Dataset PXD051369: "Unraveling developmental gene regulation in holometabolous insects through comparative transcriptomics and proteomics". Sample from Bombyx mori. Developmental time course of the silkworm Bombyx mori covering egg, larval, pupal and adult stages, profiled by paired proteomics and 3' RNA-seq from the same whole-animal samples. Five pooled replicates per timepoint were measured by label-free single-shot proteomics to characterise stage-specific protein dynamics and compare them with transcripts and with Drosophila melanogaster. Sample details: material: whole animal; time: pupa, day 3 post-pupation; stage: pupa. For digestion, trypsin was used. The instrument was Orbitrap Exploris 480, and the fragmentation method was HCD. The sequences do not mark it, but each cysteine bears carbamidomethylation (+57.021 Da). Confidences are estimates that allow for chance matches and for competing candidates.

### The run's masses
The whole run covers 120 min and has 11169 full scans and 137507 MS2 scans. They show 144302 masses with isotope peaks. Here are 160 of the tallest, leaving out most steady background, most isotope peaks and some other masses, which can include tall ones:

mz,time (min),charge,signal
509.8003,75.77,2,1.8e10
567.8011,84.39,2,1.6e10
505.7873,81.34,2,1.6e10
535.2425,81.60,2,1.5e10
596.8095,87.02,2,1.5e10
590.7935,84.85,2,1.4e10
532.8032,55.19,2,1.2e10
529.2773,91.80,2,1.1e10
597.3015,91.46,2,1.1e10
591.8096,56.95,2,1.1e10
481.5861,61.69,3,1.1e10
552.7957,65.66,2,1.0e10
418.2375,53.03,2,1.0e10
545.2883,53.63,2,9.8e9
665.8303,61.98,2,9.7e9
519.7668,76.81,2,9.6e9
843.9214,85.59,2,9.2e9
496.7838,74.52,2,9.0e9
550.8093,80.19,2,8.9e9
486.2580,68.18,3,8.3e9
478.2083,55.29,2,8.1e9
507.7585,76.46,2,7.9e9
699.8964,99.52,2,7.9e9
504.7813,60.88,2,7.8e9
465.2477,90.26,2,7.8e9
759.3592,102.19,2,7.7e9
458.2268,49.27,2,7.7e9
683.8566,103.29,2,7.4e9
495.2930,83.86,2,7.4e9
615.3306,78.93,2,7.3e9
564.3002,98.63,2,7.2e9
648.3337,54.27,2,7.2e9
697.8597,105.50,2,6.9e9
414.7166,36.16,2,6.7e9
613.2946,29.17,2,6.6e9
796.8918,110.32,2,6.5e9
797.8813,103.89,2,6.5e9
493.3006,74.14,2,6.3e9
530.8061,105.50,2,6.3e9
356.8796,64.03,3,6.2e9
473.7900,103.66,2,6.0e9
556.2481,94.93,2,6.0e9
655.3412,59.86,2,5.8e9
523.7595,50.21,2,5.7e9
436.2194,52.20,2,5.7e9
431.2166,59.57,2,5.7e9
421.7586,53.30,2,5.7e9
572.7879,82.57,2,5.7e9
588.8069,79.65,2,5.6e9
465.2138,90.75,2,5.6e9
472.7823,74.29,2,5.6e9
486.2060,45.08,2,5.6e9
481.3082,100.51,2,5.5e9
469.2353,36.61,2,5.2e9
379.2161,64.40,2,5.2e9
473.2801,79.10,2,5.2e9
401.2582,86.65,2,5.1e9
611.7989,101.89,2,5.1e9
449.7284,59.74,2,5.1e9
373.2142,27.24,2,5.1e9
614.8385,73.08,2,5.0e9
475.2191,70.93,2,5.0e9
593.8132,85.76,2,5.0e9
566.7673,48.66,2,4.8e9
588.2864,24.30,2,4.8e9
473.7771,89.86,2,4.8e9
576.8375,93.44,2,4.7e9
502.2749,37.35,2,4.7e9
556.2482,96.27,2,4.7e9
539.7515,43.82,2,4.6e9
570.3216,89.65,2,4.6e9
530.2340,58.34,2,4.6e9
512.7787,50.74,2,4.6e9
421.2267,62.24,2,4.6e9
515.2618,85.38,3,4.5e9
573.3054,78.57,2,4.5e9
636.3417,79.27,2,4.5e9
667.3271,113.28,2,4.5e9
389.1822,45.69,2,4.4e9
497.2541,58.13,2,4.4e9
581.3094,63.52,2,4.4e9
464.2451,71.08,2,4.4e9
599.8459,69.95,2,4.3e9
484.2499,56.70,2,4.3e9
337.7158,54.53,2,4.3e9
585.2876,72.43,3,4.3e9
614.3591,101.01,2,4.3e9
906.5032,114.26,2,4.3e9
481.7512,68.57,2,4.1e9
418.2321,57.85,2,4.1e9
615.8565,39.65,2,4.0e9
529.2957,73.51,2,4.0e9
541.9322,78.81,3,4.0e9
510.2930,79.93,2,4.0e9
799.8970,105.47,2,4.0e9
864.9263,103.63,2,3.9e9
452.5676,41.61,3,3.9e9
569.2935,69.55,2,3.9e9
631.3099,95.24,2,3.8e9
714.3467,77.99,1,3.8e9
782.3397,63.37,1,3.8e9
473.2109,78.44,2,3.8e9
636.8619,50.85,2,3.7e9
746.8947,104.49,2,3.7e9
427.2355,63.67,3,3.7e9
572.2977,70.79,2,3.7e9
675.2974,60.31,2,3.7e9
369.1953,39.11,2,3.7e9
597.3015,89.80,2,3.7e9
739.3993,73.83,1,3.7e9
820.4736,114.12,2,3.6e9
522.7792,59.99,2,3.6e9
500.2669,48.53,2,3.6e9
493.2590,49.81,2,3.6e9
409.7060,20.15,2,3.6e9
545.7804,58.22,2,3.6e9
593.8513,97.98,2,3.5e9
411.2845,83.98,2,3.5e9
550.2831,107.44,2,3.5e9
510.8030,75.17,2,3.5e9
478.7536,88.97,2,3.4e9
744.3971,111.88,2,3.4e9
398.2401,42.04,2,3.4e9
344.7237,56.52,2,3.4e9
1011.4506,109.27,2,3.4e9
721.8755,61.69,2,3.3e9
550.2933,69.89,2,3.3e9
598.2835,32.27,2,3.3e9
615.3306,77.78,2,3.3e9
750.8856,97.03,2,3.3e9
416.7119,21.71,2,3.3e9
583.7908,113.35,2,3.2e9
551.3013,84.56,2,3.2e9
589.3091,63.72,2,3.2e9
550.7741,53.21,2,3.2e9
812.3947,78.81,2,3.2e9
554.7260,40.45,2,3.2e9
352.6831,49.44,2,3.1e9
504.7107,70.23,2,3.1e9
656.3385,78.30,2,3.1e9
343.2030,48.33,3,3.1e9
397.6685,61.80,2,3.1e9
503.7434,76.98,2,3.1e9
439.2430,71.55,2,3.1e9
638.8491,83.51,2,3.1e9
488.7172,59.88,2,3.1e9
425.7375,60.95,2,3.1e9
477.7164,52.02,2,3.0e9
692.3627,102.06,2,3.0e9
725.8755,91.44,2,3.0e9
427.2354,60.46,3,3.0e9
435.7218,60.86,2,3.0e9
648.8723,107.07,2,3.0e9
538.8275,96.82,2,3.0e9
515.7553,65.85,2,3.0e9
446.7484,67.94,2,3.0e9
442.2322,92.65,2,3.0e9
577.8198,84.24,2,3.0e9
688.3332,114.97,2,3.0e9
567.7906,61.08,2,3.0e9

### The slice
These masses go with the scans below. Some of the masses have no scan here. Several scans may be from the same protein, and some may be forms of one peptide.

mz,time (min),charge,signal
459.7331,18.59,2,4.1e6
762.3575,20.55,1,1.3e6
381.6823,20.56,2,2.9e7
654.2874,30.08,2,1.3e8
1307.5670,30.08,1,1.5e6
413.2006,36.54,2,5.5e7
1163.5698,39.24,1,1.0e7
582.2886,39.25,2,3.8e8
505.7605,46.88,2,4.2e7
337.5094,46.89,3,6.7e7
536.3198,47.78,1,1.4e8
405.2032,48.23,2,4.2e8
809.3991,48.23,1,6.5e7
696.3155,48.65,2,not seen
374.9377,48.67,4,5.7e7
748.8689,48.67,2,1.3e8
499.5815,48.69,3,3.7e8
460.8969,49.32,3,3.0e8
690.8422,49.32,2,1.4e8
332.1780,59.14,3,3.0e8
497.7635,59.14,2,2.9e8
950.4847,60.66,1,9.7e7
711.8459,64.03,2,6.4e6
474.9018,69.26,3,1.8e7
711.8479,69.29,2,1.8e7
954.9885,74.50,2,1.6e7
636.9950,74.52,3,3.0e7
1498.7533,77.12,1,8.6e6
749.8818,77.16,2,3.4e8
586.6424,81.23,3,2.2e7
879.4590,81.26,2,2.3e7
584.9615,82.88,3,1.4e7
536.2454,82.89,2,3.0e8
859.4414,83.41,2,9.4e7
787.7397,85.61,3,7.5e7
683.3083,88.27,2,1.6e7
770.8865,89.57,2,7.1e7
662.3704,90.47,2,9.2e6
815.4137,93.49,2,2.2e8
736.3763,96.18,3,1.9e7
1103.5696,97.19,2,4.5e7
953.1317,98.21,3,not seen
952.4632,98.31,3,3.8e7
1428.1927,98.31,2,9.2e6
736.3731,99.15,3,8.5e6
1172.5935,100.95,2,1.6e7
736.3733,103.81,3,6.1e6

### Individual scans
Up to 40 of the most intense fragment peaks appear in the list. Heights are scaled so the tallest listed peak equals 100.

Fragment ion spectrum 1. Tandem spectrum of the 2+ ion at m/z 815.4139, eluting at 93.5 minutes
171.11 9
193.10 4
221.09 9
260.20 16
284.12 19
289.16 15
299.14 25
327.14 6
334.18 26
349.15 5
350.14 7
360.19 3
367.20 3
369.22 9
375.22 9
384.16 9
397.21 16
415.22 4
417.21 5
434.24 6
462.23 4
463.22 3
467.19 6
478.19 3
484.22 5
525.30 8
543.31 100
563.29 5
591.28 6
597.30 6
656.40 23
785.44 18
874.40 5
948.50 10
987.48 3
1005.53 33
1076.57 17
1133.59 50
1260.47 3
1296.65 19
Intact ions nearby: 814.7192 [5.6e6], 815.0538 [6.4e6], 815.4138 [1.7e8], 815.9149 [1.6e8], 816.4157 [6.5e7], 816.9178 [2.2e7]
What each peak is: b2 (171.11) | int YG-CO (193.10) | int YG (221.09) | y2 (260.20) | int PAD (284.12) | int YY-CO (299.14) | int YY (327.14) | b3 (334.18) | int YGAG (349.15) | int GYE (350.14) | y3 (375.22) | int YYG (384.16) | int LPAD (397.21) | int GYEL (463.22) | y5-H2O (525.30) | y5 (543.31) | y6 (656.40) | y7 (785.44) | y8 (948.50) | y9 (1005.53) | y10 (1076.57) | y11 (1133.59) | y12 (1296.65)
Peptide: GLYYGAGYELPADLK, confident, 99%

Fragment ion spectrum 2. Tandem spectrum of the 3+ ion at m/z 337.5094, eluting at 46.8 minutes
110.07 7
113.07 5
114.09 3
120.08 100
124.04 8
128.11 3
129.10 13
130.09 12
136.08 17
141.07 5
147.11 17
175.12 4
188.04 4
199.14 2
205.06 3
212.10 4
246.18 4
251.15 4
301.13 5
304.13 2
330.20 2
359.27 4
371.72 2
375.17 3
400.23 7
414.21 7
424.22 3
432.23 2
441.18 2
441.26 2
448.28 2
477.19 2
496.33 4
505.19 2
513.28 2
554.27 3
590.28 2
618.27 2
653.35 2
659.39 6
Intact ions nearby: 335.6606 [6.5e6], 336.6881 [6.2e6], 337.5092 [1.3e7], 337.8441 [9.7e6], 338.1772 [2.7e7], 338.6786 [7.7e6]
What each peak is: immonium H (110.07) | immonium F (120.08) | y1-H2O (129.10) | y1-NH3 (130.09) | immonium Y (136.08) | y1 (147.11) | int GM[Oxidation] (205.06) | y2 (246.18) | int HL (251.15) | int YH (301.13) | y5^2 (330.20) | y3 (359.27) | y7-CH4SO^2 (400.23) | int YHL (414.21) | y7^2 (432.23) | y4 (496.33) | int GM[Oxidation]YH (505.19) | int YHLV (513.28) | y5 (659.39)
Peptide: FGM[Oxidation]YHLVK, confident, 99%

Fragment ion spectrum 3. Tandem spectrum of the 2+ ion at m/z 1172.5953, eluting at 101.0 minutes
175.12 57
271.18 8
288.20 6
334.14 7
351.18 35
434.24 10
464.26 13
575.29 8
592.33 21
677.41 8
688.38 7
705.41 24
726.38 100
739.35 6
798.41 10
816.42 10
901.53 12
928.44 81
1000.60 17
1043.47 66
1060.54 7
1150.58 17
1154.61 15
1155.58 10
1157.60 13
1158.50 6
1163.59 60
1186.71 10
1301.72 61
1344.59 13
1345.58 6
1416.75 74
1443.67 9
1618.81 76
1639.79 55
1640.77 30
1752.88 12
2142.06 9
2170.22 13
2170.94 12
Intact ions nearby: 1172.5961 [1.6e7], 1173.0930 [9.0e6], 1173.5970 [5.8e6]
What each peak is: y1 (175.12) | y2-NH3 (271.18) | y2 (288.20) | y3-NH3 (434.24) | b5-NH3 (575.29) | b5 (592.33) | a6 (677.41) | b6-NH3 (688.38) | b6 (705.41) | y6 (726.38) | b8 (901.53) | y8 (928.44) | b9 (1000.60) | y9 (1043.47) | y19^2 (1060.54) | y10 (1158.50) | parent-H2O^2 (1163.59) | b11 (1186.71) | b12 (1301.72) | y12 (1344.59) | b13 (1416.75) | y13 (1443.67) | b15 (1618.81) | y15 (1639.79) | y16 (1752.88)
Peptide: [Gln->pyro-Glu]-QIPNRIPVVSVDDSDTSSYIR, confident, 99%

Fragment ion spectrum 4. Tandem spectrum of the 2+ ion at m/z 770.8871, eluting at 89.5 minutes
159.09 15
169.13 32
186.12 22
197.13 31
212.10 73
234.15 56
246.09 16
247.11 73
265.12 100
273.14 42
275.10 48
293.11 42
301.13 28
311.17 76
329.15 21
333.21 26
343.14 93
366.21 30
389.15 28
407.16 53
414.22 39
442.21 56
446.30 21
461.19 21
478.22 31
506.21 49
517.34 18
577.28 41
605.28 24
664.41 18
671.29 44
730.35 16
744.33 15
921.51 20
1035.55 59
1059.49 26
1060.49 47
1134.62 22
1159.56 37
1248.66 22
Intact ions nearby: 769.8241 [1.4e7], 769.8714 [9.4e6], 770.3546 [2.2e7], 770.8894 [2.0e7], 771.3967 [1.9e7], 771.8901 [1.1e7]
What each peak is: y2 (234.15) | a2 (265.12) | b2-H2O (275.10) | b2 (293.11) | y3 (333.21) | b3-H2O (389.15) | b3 (407.16) | y4 (446.30) | y5 (517.34) | y6 (664.41) | y8 (921.51) | y9 (1035.55) | y10 (1134.62) | y11 (1248.66)
Peptide: [Acetyl]-SYNVNEQFALVSK, leaning, 75%

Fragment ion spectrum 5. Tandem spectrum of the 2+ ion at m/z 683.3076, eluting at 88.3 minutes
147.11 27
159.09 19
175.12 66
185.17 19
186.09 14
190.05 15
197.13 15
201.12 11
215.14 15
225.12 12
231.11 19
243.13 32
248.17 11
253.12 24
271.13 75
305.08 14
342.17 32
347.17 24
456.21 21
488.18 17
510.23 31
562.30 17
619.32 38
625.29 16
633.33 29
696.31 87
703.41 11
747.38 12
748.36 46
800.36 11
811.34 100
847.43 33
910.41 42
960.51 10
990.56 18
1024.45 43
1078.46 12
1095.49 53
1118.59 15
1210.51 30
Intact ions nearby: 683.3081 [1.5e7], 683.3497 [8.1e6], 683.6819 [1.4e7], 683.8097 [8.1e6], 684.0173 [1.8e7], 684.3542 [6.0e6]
What each peak is: immonium W (159.09) | y1 (175.12) | int AN (186.09) | a2 (243.13) | b2-H2O (253.12) | b2 (271.13) | b3 (342.17) | y3 (347.17) | b4 (456.21) | y4 (510.23) | y5 (696.31) | y6 (811.34) | y7 (910.41) | y8 (1024.45) | y9-NH3 (1078.46) | y9 (1095.49) | y10 (1210.51)
Peptide: [Acetyl]-LDANVDWYGDR, fairly confident, 85%

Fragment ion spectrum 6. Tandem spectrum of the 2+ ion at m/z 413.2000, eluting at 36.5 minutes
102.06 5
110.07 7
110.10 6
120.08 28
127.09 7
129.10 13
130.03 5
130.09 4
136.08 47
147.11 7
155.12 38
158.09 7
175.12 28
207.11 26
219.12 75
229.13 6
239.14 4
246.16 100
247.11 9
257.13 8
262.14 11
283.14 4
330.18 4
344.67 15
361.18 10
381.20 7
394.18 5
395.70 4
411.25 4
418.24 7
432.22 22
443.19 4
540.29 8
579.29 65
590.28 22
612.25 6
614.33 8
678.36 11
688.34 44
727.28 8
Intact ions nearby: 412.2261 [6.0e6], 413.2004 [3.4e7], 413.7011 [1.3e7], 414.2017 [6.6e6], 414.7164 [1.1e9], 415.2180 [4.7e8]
What each peak is: immonium F (120.08) | y1-NH3 (158.09) | y1 (175.12) | a2 (219.12) | y2-NH3 (229.13) | y2 (246.16) | b2 (247.11) | b3-CH4SO (330.18) | y3 (361.18) | parent-CH4SO^2 (381.20) | b3 (394.18) | y4 (432.22) | y5 (579.29) | y6 (678.36)
Peptide: M[Oxidation]VFADAR, confident, 99%

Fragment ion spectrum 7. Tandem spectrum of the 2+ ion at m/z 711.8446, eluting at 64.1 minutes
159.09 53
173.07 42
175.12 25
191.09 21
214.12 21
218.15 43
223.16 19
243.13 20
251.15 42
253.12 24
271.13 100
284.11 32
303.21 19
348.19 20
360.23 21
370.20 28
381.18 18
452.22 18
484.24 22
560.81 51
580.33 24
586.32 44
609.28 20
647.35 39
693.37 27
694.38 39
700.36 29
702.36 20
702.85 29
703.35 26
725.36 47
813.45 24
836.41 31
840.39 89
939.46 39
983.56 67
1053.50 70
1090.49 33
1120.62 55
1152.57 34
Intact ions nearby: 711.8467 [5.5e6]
What each peak is: a2 (243.13) | b2-H2O (253.12) | b2 (271.13) | y2 (303.21) | b3 (370.20) | b4 (484.24) | y6 (725.36) | y7 (840.39) | y8 (939.46) | y9 (1053.50) | y10 (1152.57)
Peptide: [Acetyl]-LDVNVDSYGDRK, leaning, 80%

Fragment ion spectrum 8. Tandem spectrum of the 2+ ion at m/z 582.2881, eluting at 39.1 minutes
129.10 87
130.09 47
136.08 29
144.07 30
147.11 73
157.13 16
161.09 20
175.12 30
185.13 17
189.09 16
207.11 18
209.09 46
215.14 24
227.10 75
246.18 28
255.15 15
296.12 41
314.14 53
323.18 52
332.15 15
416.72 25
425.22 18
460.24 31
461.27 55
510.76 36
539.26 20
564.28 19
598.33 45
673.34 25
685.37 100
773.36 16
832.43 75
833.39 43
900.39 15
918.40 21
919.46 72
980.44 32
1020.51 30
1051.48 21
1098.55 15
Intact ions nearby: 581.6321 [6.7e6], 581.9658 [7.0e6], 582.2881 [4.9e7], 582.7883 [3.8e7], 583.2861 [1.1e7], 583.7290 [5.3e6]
What each peak is: y1-H2O (129.10) | y1-NH3 (130.09) | b1 (144.07) | y1 (147.11) | int TS-CO (161.09) | int TS (189.09) | b2-H2O (227.10) | y2 (246.18) | b3-H2O (314.14) | b3 (332.15) | y7^2 (416.72) | y8^2 (460.24) | y4 (461.27) | y9^2 (510.76) | y5 (598.33) | y6 (685.37) | y7 (832.43) | b8-H2O (900.39) | b8 (918.40) | y8 (919.46) | y9 (1020.51)
Peptide: [Acetyl]-TTSFSHSQVK, confident, 99%

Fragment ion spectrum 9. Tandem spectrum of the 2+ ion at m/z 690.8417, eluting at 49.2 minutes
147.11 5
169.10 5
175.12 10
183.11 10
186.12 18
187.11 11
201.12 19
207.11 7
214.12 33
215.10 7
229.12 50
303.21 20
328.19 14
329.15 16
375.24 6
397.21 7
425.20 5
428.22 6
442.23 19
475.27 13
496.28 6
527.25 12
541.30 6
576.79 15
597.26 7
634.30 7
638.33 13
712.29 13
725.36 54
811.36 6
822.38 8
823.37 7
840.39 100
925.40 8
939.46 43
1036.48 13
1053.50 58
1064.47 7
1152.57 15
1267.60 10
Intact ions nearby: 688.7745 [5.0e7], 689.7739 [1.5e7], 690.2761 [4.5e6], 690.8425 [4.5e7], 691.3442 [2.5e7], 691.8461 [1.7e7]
What each peak is: y1 (147.11) | int VN-CO (186.12) | int DV-CO (187.11) | a2 (201.12) | int VN (214.12) | int DV (215.10) | b2 (229.12) | y2 (303.21) | b3 (328.19) | int DVN (329.15) | b4-NH3 (425.20) | int DVNV (428.22) | b4 (442.23) | y4 (475.27) | y9^2 (527.25) | b5 (541.30) | y10^2 (576.79) | y11^2 (634.30) | y5 (638.33) | y6 (725.36) | y7-H2O (822.38) | y7-NH3 (823.37) | y7 (840.39) | y8 (939.46) | y9-NH3 (1036.48) | y9 (1053.50) | y10 (1152.57) | y11 (1267.60)
Peptide: LDVNVDSYGDRK, confident, 99%

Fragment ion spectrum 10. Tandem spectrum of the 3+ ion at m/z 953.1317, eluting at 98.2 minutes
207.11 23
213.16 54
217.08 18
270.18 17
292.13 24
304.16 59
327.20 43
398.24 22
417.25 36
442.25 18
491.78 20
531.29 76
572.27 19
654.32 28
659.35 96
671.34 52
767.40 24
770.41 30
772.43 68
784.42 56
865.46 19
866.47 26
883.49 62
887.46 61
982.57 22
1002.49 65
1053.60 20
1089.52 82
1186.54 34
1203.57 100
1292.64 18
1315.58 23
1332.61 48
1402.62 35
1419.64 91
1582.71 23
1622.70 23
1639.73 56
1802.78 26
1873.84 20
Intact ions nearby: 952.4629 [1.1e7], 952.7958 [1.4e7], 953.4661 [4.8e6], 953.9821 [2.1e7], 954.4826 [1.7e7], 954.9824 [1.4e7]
What each peak is: b2 (213.16) | int SE (217.08) | int GLV (270.18) | int AYG (292.13) | y2 (304.16) | b3 (327.20) | b4 (398.24) | y3 (417.25) | y4 (531.29) | b7-NH3 (654.32) | y5 (659.35) | b7 (671.34) | b8-NH3 (767.40) | y6 (772.43) | b8 (784.42) | b9-NH3 (866.47) | b9 (883.49) | y7 (887.46) | y8 (1002.49) | b11 (1053.60) | y9 (1089.52) | y10-NH3 (1186.54) | y10 (1203.57) | y11-NH3 (1315.58) | y11 (1332.61) | y12-NH3 (1402.62) | y12 (1419.64) | y13 (1582.71) | y14-NH3 (1622.70) | y14 (1639.73) | y15 (1802.78) | y16 (1873.84)
Peptide: IVNASEGLVVAYGYSENSDDIQNLER picked at isotope +2, confident, 99%

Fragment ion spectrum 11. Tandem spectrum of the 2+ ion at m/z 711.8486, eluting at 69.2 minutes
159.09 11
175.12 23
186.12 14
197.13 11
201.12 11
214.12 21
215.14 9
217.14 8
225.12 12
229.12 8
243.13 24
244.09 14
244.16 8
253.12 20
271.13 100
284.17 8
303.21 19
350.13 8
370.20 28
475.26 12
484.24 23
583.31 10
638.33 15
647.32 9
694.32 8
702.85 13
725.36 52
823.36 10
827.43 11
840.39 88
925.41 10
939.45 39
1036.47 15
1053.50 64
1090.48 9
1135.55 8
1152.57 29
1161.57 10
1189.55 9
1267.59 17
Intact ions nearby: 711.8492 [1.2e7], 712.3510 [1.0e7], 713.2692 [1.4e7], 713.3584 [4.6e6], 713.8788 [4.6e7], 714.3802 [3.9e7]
Against scan 9, this peptide measures about 42.01 Da heavier. Shared peaks include scan 9's y4, y5, y6, y7, y8, y9, y10 and y11. Moved by the same mass: scan 9's b2 to 271.13, b3 to 370.20, b4 to 484.24, b5 to 583.31.
What each peak is: int VN-CO (186.12) | int VN (214.12) | a2 (243.13) | b2-H2O (253.12) | b2 (271.13) | y2 (303.21) | b3 (370.20) | y4 (475.26) | b4 (484.24) | b5 (583.31) | y5 (638.33) | y6 (725.36) | y7-NH3 (823.36) | y7 (840.39) | y8 (939.45) | y9-NH3 (1036.47) | y9 (1053.50) | y10-NH3 (1135.55) | y10 (1152.57) | y11 (1267.59)
Peptide: [Acetyl]-LDVNVDSYGDRK, fairly confident, 90%

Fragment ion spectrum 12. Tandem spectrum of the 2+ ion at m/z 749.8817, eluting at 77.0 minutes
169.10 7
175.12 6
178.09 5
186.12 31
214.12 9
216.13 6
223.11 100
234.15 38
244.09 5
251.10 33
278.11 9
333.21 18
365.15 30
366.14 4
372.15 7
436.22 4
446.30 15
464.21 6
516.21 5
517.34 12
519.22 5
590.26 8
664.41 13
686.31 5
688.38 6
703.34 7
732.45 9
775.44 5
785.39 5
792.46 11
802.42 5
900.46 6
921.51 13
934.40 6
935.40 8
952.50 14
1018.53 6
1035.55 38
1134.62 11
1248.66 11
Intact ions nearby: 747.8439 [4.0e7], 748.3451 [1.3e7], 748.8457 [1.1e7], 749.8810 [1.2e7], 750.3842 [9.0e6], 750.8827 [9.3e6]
What each peak is: int NV-CO (186.12) | int NV (214.12) | y2-H2O (216.13) | a2 (223.11) | y2 (234.15) | int NE (244.09) | b2 (251.10) | int YN (278.11) | y3 (333.21) | b3 (365.15) | int NEQ (372.15) | a4 (436.22) | y4 (446.30) | b4 (464.21) | y5 (517.34) | int NEQF (519.22) | y6 (664.41) | y7-NH3 (775.44) | y7 (792.46) | y8 (921.51) | y9-NH3 (1018.53) | y9 (1035.55) | y10 (1134.62) | y11 (1248.66)
Peptide: SYNVNEQFALVSK, confident, 99%

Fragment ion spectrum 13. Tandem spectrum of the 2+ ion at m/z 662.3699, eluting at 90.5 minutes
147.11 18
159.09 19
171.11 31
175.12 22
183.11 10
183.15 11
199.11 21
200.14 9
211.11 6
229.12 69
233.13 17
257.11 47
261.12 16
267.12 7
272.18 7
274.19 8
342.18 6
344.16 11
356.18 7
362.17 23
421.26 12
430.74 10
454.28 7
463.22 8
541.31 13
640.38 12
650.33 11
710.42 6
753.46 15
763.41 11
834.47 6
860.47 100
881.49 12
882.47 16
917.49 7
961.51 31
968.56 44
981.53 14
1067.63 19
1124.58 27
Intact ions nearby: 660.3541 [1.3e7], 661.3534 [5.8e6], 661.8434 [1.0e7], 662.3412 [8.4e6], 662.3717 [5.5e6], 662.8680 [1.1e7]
What each peak is: y1 (147.11) | a2 (229.12) | b2 (257.11) | b3 (356.18) | y4 (454.28) | y5 (541.31) | y6 (640.38) | y7 (753.46) | y9 (968.56) | y10 (1067.63)
Peptide: [Acetyl]-DVVSQLVSHGIK, leaning, 70%

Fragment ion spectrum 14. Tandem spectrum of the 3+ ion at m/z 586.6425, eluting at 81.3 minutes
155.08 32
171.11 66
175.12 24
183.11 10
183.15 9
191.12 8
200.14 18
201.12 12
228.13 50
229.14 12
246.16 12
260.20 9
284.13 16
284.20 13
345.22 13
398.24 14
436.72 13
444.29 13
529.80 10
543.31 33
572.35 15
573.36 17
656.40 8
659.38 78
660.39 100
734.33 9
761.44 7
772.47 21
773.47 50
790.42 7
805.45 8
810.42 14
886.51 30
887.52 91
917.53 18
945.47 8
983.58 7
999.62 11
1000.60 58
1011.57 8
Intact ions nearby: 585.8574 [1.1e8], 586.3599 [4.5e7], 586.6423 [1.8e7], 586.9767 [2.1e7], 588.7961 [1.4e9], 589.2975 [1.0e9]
Relative to scan 1, the neutral mass is about 128.09 Da heavier. Shared peaks include that scan's y2, y5 and y6.
What each peak is: y2 (260.20) | y5 (543.31) | y6 (656.40) | b8 (810.42)
Peptide: KGLYYGAGYELPADLK, fairly confident, 90%
Probable second peptide in the scan: AVLNISQVVAR (2+), giving b2 (171.11) | y1 (175.12) | y2 (246.16) | b3 (284.20) | y3 (345.22) | b4 (398.24) | y4 (444.29) | y5 (572.35) | y6 (659.38) | y7 (772.47) | y8 (886.51)

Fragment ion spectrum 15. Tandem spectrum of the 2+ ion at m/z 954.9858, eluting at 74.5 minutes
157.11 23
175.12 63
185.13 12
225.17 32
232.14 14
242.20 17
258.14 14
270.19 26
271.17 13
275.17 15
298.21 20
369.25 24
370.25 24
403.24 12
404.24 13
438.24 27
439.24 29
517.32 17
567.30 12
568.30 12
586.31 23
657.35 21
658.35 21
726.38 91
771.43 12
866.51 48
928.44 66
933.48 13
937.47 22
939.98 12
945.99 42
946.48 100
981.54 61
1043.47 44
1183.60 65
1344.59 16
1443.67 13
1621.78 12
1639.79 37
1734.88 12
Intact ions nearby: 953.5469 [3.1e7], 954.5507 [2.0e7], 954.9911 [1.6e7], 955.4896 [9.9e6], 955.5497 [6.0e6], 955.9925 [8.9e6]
Relative to scan 3, the neutral mass is about 435.22 Da lighter. The peaks in common include scan 3's y1, y6, y8, y9, y12, y13 and y15. Shifted by that mass: that scan's b6 to 270.19 (b2 here), b12 to 866.51 (b8 here), b13 to 981.54 (b9 here), b15 to 1183.60 (b11 here).
What each peak is: y1-H2O (157.11) | y1 (175.12) | a2 (242.20) | b2 (270.19) | y2-NH3 (271.17) | y6 (726.38) | b8 (866.51) | y8 (928.44) | parent-H2O^2 (945.99) | parent-NH3^2 (946.48) | b9 (981.54) | y9 (1043.47) | b11 (1183.60) | y12 (1344.59) | y13 (1443.67) | b15 (1621.78) | y15 (1639.79)
Peptide: RIPVVSVDDSDTSSYIR, confident, 99%

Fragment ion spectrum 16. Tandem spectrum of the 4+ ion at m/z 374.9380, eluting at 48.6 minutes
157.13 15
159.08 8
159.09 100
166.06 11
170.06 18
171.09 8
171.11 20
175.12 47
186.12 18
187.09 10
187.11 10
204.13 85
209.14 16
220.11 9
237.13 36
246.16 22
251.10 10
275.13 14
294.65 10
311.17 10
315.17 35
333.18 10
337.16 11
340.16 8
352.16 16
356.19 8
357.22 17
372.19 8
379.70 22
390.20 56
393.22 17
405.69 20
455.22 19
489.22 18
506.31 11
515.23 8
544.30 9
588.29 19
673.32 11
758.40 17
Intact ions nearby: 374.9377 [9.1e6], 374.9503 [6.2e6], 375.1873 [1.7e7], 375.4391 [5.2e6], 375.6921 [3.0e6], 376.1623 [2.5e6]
What each peak is: immonium W (159.09) | b2 (171.11) | y2-H2O (186.12) | y4-NH3^2 (187.09) | y2-NH3 (187.11) | y2 (204.13) | int VH-CO (209.14) | int VH (237.13) | int HH (275.13) | y3-H2O (315.17) | y3 (333.18) | int HVD (352.16) | y4-H2O (372.19) | b7^2 (379.70) | y4 (390.20) | int HHVD (489.22) | int HVDY (515.23) | b5 (544.30) | b7 (758.40)
Peptide: GLVHHVDYWGEGK, confident, 99%

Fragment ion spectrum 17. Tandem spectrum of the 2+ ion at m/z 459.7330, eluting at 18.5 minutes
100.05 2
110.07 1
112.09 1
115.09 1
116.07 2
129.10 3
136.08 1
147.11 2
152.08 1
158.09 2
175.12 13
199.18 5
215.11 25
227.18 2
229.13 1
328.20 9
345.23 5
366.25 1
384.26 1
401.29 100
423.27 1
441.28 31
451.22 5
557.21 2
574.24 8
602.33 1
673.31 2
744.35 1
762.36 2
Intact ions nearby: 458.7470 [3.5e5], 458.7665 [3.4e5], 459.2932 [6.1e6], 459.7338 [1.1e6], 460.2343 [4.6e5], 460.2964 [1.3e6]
What each peak is: immonium R-NH3 (112.09) | y1-NH3 (158.09) | y1 (175.12) | y2-NH3 (229.13) | y3-NH3 (328.20) | y3 (345.23) | parent-NH3^2 (451.22) | b5-NH3 (557.21) | b5 (574.24) | y6 (602.33) | b6 (673.31) | b7 (744.35) | y7 (762.36)
Peptide: RCAADVAR, confident, 99%

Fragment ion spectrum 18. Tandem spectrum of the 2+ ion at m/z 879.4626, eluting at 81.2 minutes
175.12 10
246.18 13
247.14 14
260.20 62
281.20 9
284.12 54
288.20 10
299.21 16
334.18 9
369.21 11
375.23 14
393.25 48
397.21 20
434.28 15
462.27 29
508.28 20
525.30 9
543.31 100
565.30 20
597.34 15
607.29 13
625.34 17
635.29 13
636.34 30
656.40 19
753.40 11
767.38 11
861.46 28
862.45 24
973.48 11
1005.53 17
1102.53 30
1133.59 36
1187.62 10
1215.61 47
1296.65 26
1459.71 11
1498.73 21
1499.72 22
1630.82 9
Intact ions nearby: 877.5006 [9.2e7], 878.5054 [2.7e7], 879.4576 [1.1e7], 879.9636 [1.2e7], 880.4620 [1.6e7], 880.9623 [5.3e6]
The same neutral mass as scan 14, in a different charge state and at about the same time. Recurring here: that scan's y2, y5 and y6.
What each peak is: y2 (260.20) | b3-H2O (281.20) | int PAD (284.12) | b3 (299.21) | int GLY (334.18) | y3 (375.23) | int LPAD (397.21) | a4 (434.28) | b4 (462.27) | y5-H2O (525.30) | y5 (543.31) | a5 (597.34) | b5 (625.34) | y6 (656.40) | b7 (753.40) | b9 (973.48) | y9 (1005.53) | b10 (1102.53) | y11 (1133.59) | a11 (1187.62) | b11 (1215.61) | y12 (1296.65) | y13 (1459.71) | b14 (1498.73) | b14+i (1499.72)
Peptide: KGLYYGAGYELPADLK, confident, 99%

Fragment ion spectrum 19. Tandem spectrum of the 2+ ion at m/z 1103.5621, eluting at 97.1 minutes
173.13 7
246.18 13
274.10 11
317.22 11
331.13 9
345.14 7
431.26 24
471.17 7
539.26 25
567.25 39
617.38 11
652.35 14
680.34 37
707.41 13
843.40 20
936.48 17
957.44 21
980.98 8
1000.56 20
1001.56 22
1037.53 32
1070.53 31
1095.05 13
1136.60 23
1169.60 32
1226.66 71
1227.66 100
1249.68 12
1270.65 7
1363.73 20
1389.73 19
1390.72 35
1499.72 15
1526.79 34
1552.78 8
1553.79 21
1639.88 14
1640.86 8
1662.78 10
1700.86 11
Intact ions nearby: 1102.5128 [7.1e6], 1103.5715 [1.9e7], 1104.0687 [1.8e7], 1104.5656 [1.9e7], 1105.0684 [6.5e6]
What each peak is: a2 (173.13) | y2 (246.18) | y3 (317.22) | int TGGD (331.13) | y4 (431.26) | a5 (539.26) | b5 (567.25) | b6 (680.34) | y6 (707.41) | b7 (843.40) | y9 (936.48) | b8 (957.44) | b18^2 (980.98) | y10 (1037.53) | b9 (1070.53) | parent-NH3^2 (1095.05) | y11 (1136.60) | b10 (1169.60) | y12 (1249.68) | b11 (1270.65) | y13 (1363.73) | b14 (1499.72) | y14 (1526.79) | y15 (1639.88) | b15 (1662.78)
Peptide: SINDHLYNLVTGGDYINAVK, confident, 99%
Probable second peptide in the scan: SDAACFYYPEPTGQPVVFR (2+), giving b3 (274.10) | b4 (345.14) | y5 (617.38) | y9 (1000.56) | y11 (1226.66) | y12 (1389.73) | y13 (1552.78)

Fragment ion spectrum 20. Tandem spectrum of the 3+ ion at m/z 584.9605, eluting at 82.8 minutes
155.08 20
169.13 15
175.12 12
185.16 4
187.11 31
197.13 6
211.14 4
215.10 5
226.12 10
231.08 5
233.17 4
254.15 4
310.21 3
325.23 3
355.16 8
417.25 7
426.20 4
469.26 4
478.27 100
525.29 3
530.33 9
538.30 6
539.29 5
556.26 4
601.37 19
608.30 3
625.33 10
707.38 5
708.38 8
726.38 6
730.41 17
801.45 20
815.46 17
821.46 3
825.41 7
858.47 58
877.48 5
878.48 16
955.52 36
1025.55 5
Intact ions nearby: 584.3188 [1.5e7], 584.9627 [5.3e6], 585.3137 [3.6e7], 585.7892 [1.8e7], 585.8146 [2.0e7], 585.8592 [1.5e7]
Compared with scan 3, this peptide measures about 591.32 Da lighter. Shared peaks include scan 3's y1 and y6. Moved by the same mass: scan 3's b8 to 310.21 (b3 here).
What each peak is: y1 (175.12) | b2 (211.14) | b3 (310.21) | y4 (538.30) | y5-NH3 (608.30) | y5 (625.33) | y6-H2O (708.38) | y6 (726.38)
Peptide: IPVVSVDDSDTSSYIR, fairly confident, 90%
Probable second peptide in the scan: DVPGAEALLER (2+), giving b2 (215.10) | y3 (417.25) | y4 (530.33) | y5 (601.37) | y6 (730.41) | y7 (801.45) | y8 (858.47) | y9 (955.52)

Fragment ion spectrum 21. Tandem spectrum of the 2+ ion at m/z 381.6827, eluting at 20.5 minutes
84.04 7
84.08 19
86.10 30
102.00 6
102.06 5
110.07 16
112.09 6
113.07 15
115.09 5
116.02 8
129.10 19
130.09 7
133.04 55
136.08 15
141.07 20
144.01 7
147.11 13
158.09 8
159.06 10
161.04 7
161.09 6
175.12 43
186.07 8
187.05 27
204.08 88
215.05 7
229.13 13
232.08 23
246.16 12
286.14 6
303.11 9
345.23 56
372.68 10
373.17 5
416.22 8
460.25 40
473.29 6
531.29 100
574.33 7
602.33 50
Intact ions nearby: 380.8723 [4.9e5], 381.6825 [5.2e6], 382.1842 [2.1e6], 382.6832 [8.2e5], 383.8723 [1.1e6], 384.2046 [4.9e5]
Relative to scan 17, the neutral mass is about 156.10 Da lighter. Recurring here: scan 17's y1, y3 and y6.
What each peak is: immonium R-NH3 (112.09) | a1 (133.04) | y1-NH3 (158.09) | y1 (175.12) | a2 (204.08) | y2-NH3 (229.13) | b2 (232.08) | y2 (246.16) | int ADV (286.14) | b3 (303.11) | y3 (345.23) | parent-H2O^2 (372.68) | y4 (460.25) | y5 (531.29) | y6 (602.33)
Peptide: CAADVAR, confident, 99%

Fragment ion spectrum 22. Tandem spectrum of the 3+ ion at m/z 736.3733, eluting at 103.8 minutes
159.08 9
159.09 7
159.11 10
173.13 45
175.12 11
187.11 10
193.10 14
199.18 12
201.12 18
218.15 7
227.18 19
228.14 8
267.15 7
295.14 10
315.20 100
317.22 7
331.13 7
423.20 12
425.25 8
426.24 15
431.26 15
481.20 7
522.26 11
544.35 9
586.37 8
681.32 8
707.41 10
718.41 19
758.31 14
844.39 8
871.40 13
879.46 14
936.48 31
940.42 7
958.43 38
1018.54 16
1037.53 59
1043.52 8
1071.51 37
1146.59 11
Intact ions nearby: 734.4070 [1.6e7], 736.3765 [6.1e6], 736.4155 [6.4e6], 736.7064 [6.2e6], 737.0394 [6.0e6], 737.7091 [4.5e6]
Against scan 19, the neutral mass is about 0.99 Da heavier. The peaks in common include scan 19's y3, y4, y6, y9 and y10. Shifted by that mass: that scan's b6 to 681.32, b7 to 844.39, b8 to 958.43, b9 to 1071.51.
What each peak is: int TG (159.08) | y3^2 (159.11) | a2 (173.13) | b2 (201.12) | int NL (228.14) | y3 (317.22) | int TGGD (331.13) | y4 (431.26) | b6 (681.32) | y6 (707.41) | b7 (844.39) | y8 (879.46) | y9 (936.48) | b8-H2O (940.42) | b8 (958.43) | y10 (1037.53) | a9 (1043.52) | b9 (1071.51)
Peptide: SIN[Deamidated]DHLYNLVTGGDYINAVK, fairly confident, 90%

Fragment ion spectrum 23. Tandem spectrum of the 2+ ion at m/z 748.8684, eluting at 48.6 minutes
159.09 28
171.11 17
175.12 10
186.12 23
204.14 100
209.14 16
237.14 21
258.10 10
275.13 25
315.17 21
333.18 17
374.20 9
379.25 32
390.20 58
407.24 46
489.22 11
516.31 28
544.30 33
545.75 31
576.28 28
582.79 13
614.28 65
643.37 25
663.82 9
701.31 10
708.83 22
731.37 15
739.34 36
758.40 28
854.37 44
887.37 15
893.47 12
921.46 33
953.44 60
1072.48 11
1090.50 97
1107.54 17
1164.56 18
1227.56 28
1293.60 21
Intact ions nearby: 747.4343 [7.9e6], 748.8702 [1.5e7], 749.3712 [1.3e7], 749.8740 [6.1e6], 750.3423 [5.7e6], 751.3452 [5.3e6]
Same neutral mass as scan 16, at another charge and at about the same time. The peaks in common include that scan's b2, b5, b7, y2, y3 and y4.
What each peak is: immonium W (159.09) | b2 (171.11) | y2-H2O (186.12) | y2 (204.14) | int VH-CO (209.14) | int VH (237.14) | int HH (275.13) | y3-H2O (315.17) | y3 (333.18) | int VHH (374.20) | a4 (379.25) | y4 (390.20) | b4 (407.24) | int HHVD (489.22) | a5 (516.31) | b5 (544.30) | y9^2 (545.75) | y5 (576.28) | b10^2 (582.79) | y10^2 (614.28) | b6 (643.37) | y11^2 (663.82) | y6 (739.34) | b7 (758.40) | y7 (854.37) | a8 (893.47) | b8 (921.46) | y8 (953.44) | y9-H2O (1072.48) | y9 (1090.50) | b9 (1107.54) | b10 (1164.56) | y10 (1227.56) | b11 (1293.60)
Peptide: GLVHHVDYWGEGK, confident, 99%

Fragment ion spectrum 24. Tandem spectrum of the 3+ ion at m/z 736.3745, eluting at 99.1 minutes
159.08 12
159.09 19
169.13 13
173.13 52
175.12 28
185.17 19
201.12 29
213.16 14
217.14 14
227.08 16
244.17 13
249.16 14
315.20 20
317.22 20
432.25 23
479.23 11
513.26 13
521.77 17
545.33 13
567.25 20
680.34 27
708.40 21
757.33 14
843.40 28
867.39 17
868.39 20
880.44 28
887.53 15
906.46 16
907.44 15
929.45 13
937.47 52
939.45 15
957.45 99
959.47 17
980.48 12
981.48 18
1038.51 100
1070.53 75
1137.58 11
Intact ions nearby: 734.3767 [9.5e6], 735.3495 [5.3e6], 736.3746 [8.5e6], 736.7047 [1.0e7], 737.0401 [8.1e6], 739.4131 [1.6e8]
Against scan 19, the neutral mass is about 0.99 Da heavier. The peaks in common include that scan's b5, b6, b7, b8, b9 and y3. Shifted by that mass, divided by the ion's charge: that scan's b18^2 to 981.48, y4 to 432.25, y6 to 708.40, y9 to 937.47, y10 to 1038.51.
What each peak is: int TG (159.08) | a2 (173.13) | int LV-CO (185.17) | b2 (201.12) | int LV (213.16) | y3 (317.22) | y4 (432.25) | b8^2 (479.23) | y5 (545.33) | b5 (567.25) | b6 (680.34) | y6 (708.40) | b7 (843.40) | y8 (880.44) | a8 (929.45) | y9 (937.47) | b8 (957.45) | b18^2 (981.48) | y10 (1038.51) | b9 (1070.53) | y11 (1137.58)
Peptide: SINDHLYNLVTGGDYIN[Deamidated]AVK, confident, 99%

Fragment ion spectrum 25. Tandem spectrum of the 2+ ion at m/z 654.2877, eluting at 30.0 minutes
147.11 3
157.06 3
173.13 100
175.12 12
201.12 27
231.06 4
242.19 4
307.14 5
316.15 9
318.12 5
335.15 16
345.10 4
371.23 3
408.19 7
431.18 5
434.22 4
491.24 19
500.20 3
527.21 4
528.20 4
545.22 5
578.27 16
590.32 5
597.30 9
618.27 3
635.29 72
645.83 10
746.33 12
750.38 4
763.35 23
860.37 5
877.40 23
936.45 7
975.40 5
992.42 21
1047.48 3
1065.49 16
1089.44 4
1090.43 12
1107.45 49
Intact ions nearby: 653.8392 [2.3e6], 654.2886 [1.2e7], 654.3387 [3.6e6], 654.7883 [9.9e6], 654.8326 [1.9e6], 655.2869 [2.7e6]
What each peak is: a2 (173.13) | y1 (175.12) | b2 (201.12) | int DD (231.06) | b3 (316.15) | y2-NH3 (318.12) | y2 (335.15) | int DDN (345.10) | b4 (431.18) | y3 (434.22) | y4 (491.24) | b5-H2O (527.21) | b5-NH3 (528.20) | b5 (545.22) | y5 (578.27) | y6-NH3 (618.27) | y6 (635.29) | y7-NH3 (746.33) | y7 (763.35) | y8-NH3 (860.37) | y8 (877.40) | y9-NH3 (975.40) | y9 (992.42) | y10-H2O (1089.44) | y10-NH3 (1090.43) | y10 (1107.45)
Peptide: SLDDNQGSGVCR, confident, 99%
Probable second peptide in the scan: IKEGESAAITCK (2+), giving y1 (147.11) | b2 (242.19) | y2 (307.14) | b3 (371.23) | y3 (408.19) | y7 (750.38) | y9 (936.45) | y10 (1065.49)

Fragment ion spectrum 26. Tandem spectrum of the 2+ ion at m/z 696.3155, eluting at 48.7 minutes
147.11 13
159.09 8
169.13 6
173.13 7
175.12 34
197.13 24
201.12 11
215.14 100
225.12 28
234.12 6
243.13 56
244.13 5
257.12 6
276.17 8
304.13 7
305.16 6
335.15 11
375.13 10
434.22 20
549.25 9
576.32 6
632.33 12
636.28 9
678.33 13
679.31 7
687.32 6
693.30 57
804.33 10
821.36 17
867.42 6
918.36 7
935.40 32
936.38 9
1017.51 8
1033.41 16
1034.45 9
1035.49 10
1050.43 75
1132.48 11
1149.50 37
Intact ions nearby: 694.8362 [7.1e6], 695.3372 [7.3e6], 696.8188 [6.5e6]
What each peak is: y1 (175.12) | a2 (215.14) | b2-H2O (225.12) | b2 (243.13) | y2 (335.15) | y3 (434.22) | y4 (549.25) | y5 (636.28) | y6 (693.30) | y7-NH3 (804.33) | y7 (821.36) | y8 (935.40) | y9-NH3 (1033.41) | y9 (1050.43) | y10-NH3 (1132.48) | y10 (1149.50)
Peptide: [Acetyl]-SLVDNQGSDVCR, leaning, 80%

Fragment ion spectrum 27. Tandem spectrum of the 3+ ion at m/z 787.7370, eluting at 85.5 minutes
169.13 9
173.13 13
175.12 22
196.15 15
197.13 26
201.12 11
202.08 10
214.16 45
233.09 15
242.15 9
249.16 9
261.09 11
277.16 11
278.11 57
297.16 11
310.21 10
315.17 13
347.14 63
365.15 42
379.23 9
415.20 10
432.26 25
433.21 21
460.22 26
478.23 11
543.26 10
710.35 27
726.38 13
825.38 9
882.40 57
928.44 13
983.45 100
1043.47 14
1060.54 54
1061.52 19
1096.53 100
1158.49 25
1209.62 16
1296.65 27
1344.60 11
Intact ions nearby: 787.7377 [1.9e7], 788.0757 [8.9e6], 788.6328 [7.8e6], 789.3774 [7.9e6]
Relative to scan 3, the neutral mass is about 17.01 Da heavier. Recurring here: scan 3's y1, y6, y8, y9, y10, y12 and y19^2.
What each peak is: y1 (175.12) | a2 (214.16) | b2 (242.15) | int IPV (310.21) | y6 (726.38) | y8 (928.44) | y9 (1043.47) | y19^2 (1060.54) | y10 (1158.49) | y12 (1344.60)
Peptide: QIPNRIPVVSVDDSDTSSYIR, fairly confident, 90%

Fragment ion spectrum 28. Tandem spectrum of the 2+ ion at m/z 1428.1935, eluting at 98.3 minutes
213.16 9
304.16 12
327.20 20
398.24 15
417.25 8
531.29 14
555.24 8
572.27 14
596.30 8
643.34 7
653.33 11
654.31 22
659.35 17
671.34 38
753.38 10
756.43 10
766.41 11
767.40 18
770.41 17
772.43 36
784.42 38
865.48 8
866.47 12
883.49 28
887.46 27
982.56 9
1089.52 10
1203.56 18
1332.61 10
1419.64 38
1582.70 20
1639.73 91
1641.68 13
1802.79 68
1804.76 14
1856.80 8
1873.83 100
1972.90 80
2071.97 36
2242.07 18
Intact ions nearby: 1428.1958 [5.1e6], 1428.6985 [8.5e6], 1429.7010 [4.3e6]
What each peak is: b2 (213.16) | y2 (304.16) | b3 (327.20) | b4 (398.24) | y3 (417.25) | y4 (531.29) | b6-H2O (596.30) | a7 (643.34) | b7-H2O (653.33) | b7-NH3 (654.31) | y5 (659.35) | b7 (671.34) | a8 (756.43) | b8-H2O (766.41) | b8-NH3 (767.40) | y6 (772.43) | b8 (784.42) | b9-H2O (865.48) | b9-NH3 (866.47) | b9 (883.49) | y7 (887.46) | b10 (982.56) | y9 (1089.52) | y10 (1203.56) | y11 (1332.61) | y12 (1419.64) | y13 (1582.70) | y14 (1639.73) | y15 (1802.79) | y16-NH3 (1856.80) | y16 (1873.83) | y17 (1972.90) | y18 (2071.97) | y20 (2242.07)
Peptide: IVNASEGLVVAYGYSENSDDIQNLER, confident, 99%

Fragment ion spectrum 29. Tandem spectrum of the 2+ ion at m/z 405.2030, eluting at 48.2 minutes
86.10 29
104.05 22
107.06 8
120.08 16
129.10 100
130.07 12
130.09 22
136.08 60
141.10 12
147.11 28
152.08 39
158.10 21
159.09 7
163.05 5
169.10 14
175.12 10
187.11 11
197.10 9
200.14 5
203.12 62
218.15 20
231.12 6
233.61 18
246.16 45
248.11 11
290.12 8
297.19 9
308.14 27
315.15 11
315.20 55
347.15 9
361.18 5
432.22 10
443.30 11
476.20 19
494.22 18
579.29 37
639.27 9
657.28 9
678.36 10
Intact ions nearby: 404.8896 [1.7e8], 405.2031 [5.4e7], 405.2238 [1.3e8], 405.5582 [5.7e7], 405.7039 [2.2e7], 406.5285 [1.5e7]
Against scan 6, this peptide measures about 15.99 Da lighter. Recurring here: scan 6's y1, y2, y3, y4, y5 and y6. Moved by the same mass: that scan's b2 to 231.12.
What each peak is: immonium M (104.05) | immonium F (120.08) | y1 (175.12) | a2 (203.12) | b2 (231.12) | y2 (246.16) | y3 (361.18) | y4 (432.22) | y5 (579.29) | y6 (678.36)
Peptide: MVFADAR, confident, 99%

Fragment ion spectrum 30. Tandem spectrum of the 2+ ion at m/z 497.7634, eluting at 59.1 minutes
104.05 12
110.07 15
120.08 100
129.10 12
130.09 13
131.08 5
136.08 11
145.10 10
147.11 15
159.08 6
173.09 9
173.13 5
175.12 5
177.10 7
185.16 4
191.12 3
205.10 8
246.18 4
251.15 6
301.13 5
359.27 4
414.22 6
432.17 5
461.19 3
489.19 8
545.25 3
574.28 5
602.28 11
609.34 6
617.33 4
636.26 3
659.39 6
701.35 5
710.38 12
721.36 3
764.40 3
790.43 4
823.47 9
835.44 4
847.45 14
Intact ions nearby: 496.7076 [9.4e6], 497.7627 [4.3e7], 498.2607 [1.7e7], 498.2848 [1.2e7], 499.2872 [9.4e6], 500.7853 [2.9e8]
Relative to scan 2, the neutral mass is about 15.99 Da lighter. Recurring here: that scan's y1, y2, y3 and y5.
What each peak is: immonium M (104.05) | immonium H (110.07) | immonium F (120.08) | y1-H2O (129.10) | y1-NH3 (130.09) | immonium Y (136.08) | y1 (147.11) | a2 (177.10) | b2 (205.10) | y2 (246.18) | int HL (251.15) | int YH (301.13) | y3 (359.27) | int YHL (414.22) | int MYH (432.17) | int GMYH (489.19) | int MYHL (545.25) | b5 (636.26) | y5 (659.39) | y6 (790.43) | y7 (847.45)
Peptide: FGMYHLVK, confident, 99%

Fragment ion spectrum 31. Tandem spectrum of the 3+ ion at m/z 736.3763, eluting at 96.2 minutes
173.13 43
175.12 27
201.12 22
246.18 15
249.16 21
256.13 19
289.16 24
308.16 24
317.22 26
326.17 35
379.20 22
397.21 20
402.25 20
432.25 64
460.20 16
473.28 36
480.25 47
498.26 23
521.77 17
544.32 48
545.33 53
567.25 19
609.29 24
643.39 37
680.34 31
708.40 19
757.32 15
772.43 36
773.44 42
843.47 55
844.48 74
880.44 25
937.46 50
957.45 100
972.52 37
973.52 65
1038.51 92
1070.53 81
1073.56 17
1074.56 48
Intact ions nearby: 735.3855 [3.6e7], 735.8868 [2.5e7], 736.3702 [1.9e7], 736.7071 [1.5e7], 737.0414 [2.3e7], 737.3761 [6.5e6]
Same precursor as scan 24, but 3 min earlier. Shared peaks include that scan's b9, y3, y4, y5, y6, y8, y9 and y10.
What each peak is: a2 (173.13) | b2 (201.12) | y2 (246.18) | y3 (317.22) | y4 (432.25) | y5 (545.33) | b5 (567.25) | b6 (680.34) | y6 (708.40) | y8 (880.44) | y9 (937.46) | b8 (957.45) | y10 (1038.51) | b9 (1070.53)
Peptide: SINDHLYNLVTGGDYIN[Deamidated]AVK, fairly confident, 90%

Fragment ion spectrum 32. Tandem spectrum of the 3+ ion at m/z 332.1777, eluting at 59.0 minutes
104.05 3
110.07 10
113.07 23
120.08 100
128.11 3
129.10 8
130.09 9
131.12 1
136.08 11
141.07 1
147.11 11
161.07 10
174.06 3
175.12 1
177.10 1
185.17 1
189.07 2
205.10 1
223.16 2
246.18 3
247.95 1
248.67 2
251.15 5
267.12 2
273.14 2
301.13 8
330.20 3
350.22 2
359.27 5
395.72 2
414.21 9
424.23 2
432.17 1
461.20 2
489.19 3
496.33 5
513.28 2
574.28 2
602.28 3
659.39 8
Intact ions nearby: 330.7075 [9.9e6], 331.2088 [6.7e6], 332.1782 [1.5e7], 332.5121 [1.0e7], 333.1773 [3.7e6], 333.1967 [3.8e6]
The same neutral mass as scan 30, in a different charge state and at about the same time. The peaks in common include that scan's b2, y1, y2, y3 and y5.
What each peak is: immonium M (104.05) | immonium H (110.07) | immonium F (120.08) | y1-H2O (129.10) | y1-NH3 (130.09) | immonium Y (136.08) | y1 (147.11) | int GM-CO (161.07) | a2 (177.10) | int GM (189.07) | b2 (205.10) | int HL-CO (223.16) | y2 (246.18) | y4^2 (248.67) | int HL (251.15) | int YH-CO (273.14) | int YH (301.13) | y5^2 (330.20) | int HLV (350.22) | y3 (359.27) | y6^2 (395.72) | int YHL (414.21) | y7^2 (424.23) | int MYH (432.17) | int GMYH (489.19) | y4 (496.33) | int YHLV (513.28) | y5 (659.39)
Peptide: FGMYHLVK, confident, 99%

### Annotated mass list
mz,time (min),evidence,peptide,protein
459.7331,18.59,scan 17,RCAADVAR,30K protein 13 (Q2PQU4)
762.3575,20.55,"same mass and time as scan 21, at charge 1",CAADVAR,30K protein 13 (Q2PQU4)
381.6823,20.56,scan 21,CAADVAR,30K protein 13 (Q2PQU4)
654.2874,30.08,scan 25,SLDDNQGSGVCR,30K protein 13 (Q2PQU4)
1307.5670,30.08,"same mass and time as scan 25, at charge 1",SLDDNQGSGVCR,30K protein 13 (Q2PQU4)
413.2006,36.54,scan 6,M[Oxidation]VFADAR,30K protein 13 (Q2PQU4)
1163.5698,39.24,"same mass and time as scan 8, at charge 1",[Acetyl]-TTSFSHSQVK,30K protein 13 (Q2PQU4)
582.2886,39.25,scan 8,[Acetyl]-TTSFSHSQVK,30K protein 13 (Q2PQU4)
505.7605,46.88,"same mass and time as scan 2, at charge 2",FGM[Oxidation]YHLVK,30K protein 13 (Q2PQU4)
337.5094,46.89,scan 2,FGM[Oxidation]YHLVK,30K protein 13 (Q2PQU4)
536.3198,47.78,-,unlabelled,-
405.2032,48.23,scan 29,MVFADAR,30K protein 13 (Q2PQU4)
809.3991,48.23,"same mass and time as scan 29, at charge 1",MVFADAR,30K protein 13 (Q2PQU4)
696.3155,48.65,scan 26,[Acetyl]-SLVDNQGSDVCR (uncertain),"a variant or close relative of 30K protein 13 (Q2PQU4), if the peptide is right"
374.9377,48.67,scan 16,GLVHHVDYWGEGK,30K protein 13 (Q2PQU4)
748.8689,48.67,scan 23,GLVHHVDYWGEGK,30K protein 13 (Q2PQU4)
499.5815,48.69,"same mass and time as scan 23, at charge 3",GLVHHVDYWGEGK,30K protein 13 (Q2PQU4)
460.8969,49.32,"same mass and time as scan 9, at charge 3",LDVNVDSYGDRK,a variant or close relative of 30K protein 13 (Q2PQU4)
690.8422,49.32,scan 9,LDVNVDSYGDRK,a variant or close relative of 30K protein 13 (Q2PQU4)
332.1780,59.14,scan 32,FGMYHLVK,30K protein 13 (Q2PQU4)
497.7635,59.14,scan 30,FGMYHLVK,30K protein 13 (Q2PQU4)
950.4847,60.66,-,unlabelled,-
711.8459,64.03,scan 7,[Acetyl]-LDVNVDSYGDRK (uncertain),"a variant or close relative of 30K protein 13 (Q2PQU4), if the peptide is right"
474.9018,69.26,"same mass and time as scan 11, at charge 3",[Acetyl]-LDVNVDSYGDRK,a variant or close relative of 30K protein 13 (Q2PQU4)
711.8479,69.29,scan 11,[Acetyl]-LDVNVDSYGDRK,a variant or close relative of 30K protein 13 (Q2PQU4)
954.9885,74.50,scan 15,RIPVVSVDDSDTSSYIR,30K protein 13 (Q2PQU4)
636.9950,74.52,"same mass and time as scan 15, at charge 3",RIPVVSVDDSDTSSYIR,30K protein 13 (Q2PQU4)
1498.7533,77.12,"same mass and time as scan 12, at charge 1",SYNVNEQFALVSK,30K protein 13 (Q2PQU4)
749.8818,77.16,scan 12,SYNVNEQFALVSK,30K protein 13 (Q2PQU4)
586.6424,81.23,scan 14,KGLYYGAGYELPADLK,30K protein 13 (Q2PQU4)
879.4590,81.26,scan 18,KGLYYGAGYELPADLK,30K protein 13 (Q2PQU4)
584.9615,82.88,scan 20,IPVVSVDDSDTSSYIR,30K protein 13 (Q2PQU4)
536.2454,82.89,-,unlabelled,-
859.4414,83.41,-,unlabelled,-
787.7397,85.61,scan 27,QIPNRIPVVSVDDSDTSSYIR,30K protein 13 (Q2PQU4)
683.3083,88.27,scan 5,[Acetyl]-LDANVDWYGDR,a variant or close relative of 30K protein 13 (Q2PQU4)
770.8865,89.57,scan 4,[Acetyl]-SYNVNEQFALVSK (uncertain),"30K protein 13 (Q2PQU4), if the peptide is right"
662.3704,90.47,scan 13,[Acetyl]-DVVSQLVSHGIK (uncertain),"a variant or close relative of 30K protein 13 (Q2PQU4), if the peptide is right"
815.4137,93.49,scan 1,GLYYGAGYELPADLK,30K protein 13 (Q2PQU4)
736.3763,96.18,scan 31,SINDHLYNLVTGGDYIN[Deamidated]AVK,30K protein 13 (Q2PQU4)
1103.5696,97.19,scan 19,SINDHLYNLVTGGDYINAVK,30K protein 13 (Q2PQU4)
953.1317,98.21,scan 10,IVNASEGLVVAYGYSENSDDIQNLER picked at isotope +2,30K protein 13 (Q2PQU4)
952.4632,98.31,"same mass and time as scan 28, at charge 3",IVNASEGLVVAYGYSENSDDIQNLER,30K protein 13 (Q2PQU4)
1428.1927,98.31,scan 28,IVNASEGLVVAYGYSENSDDIQNLER,30K protein 13 (Q2PQU4)
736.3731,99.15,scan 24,SINDHLYNLVTGGDYIN[Deamidated]AVK,30K protein 13 (Q2PQU4)
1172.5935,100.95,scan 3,[Gln->pyro-Glu]-QIPNRIPVVSVDDSDTSSYIR,30K protein 13 (Q2PQU4)
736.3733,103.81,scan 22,SIN[Deamidated]DHLYNLVTGGDYINAVK,30K protein 13 (Q2PQU4)

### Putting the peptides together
- Scans 1, 2, 3, 5, 6, 8, 9, 10, 11, 12, 14, 15, 16, 17, 18, 19, 20, 21, 22, 23, 24, 25, 27, 28, 29, 30, 31 and 32: 17 peptides of 30K protein 13 (692790, Q2PQU4) or of its close relatives. Scans 4, 7, 13 and 26 may belong here too.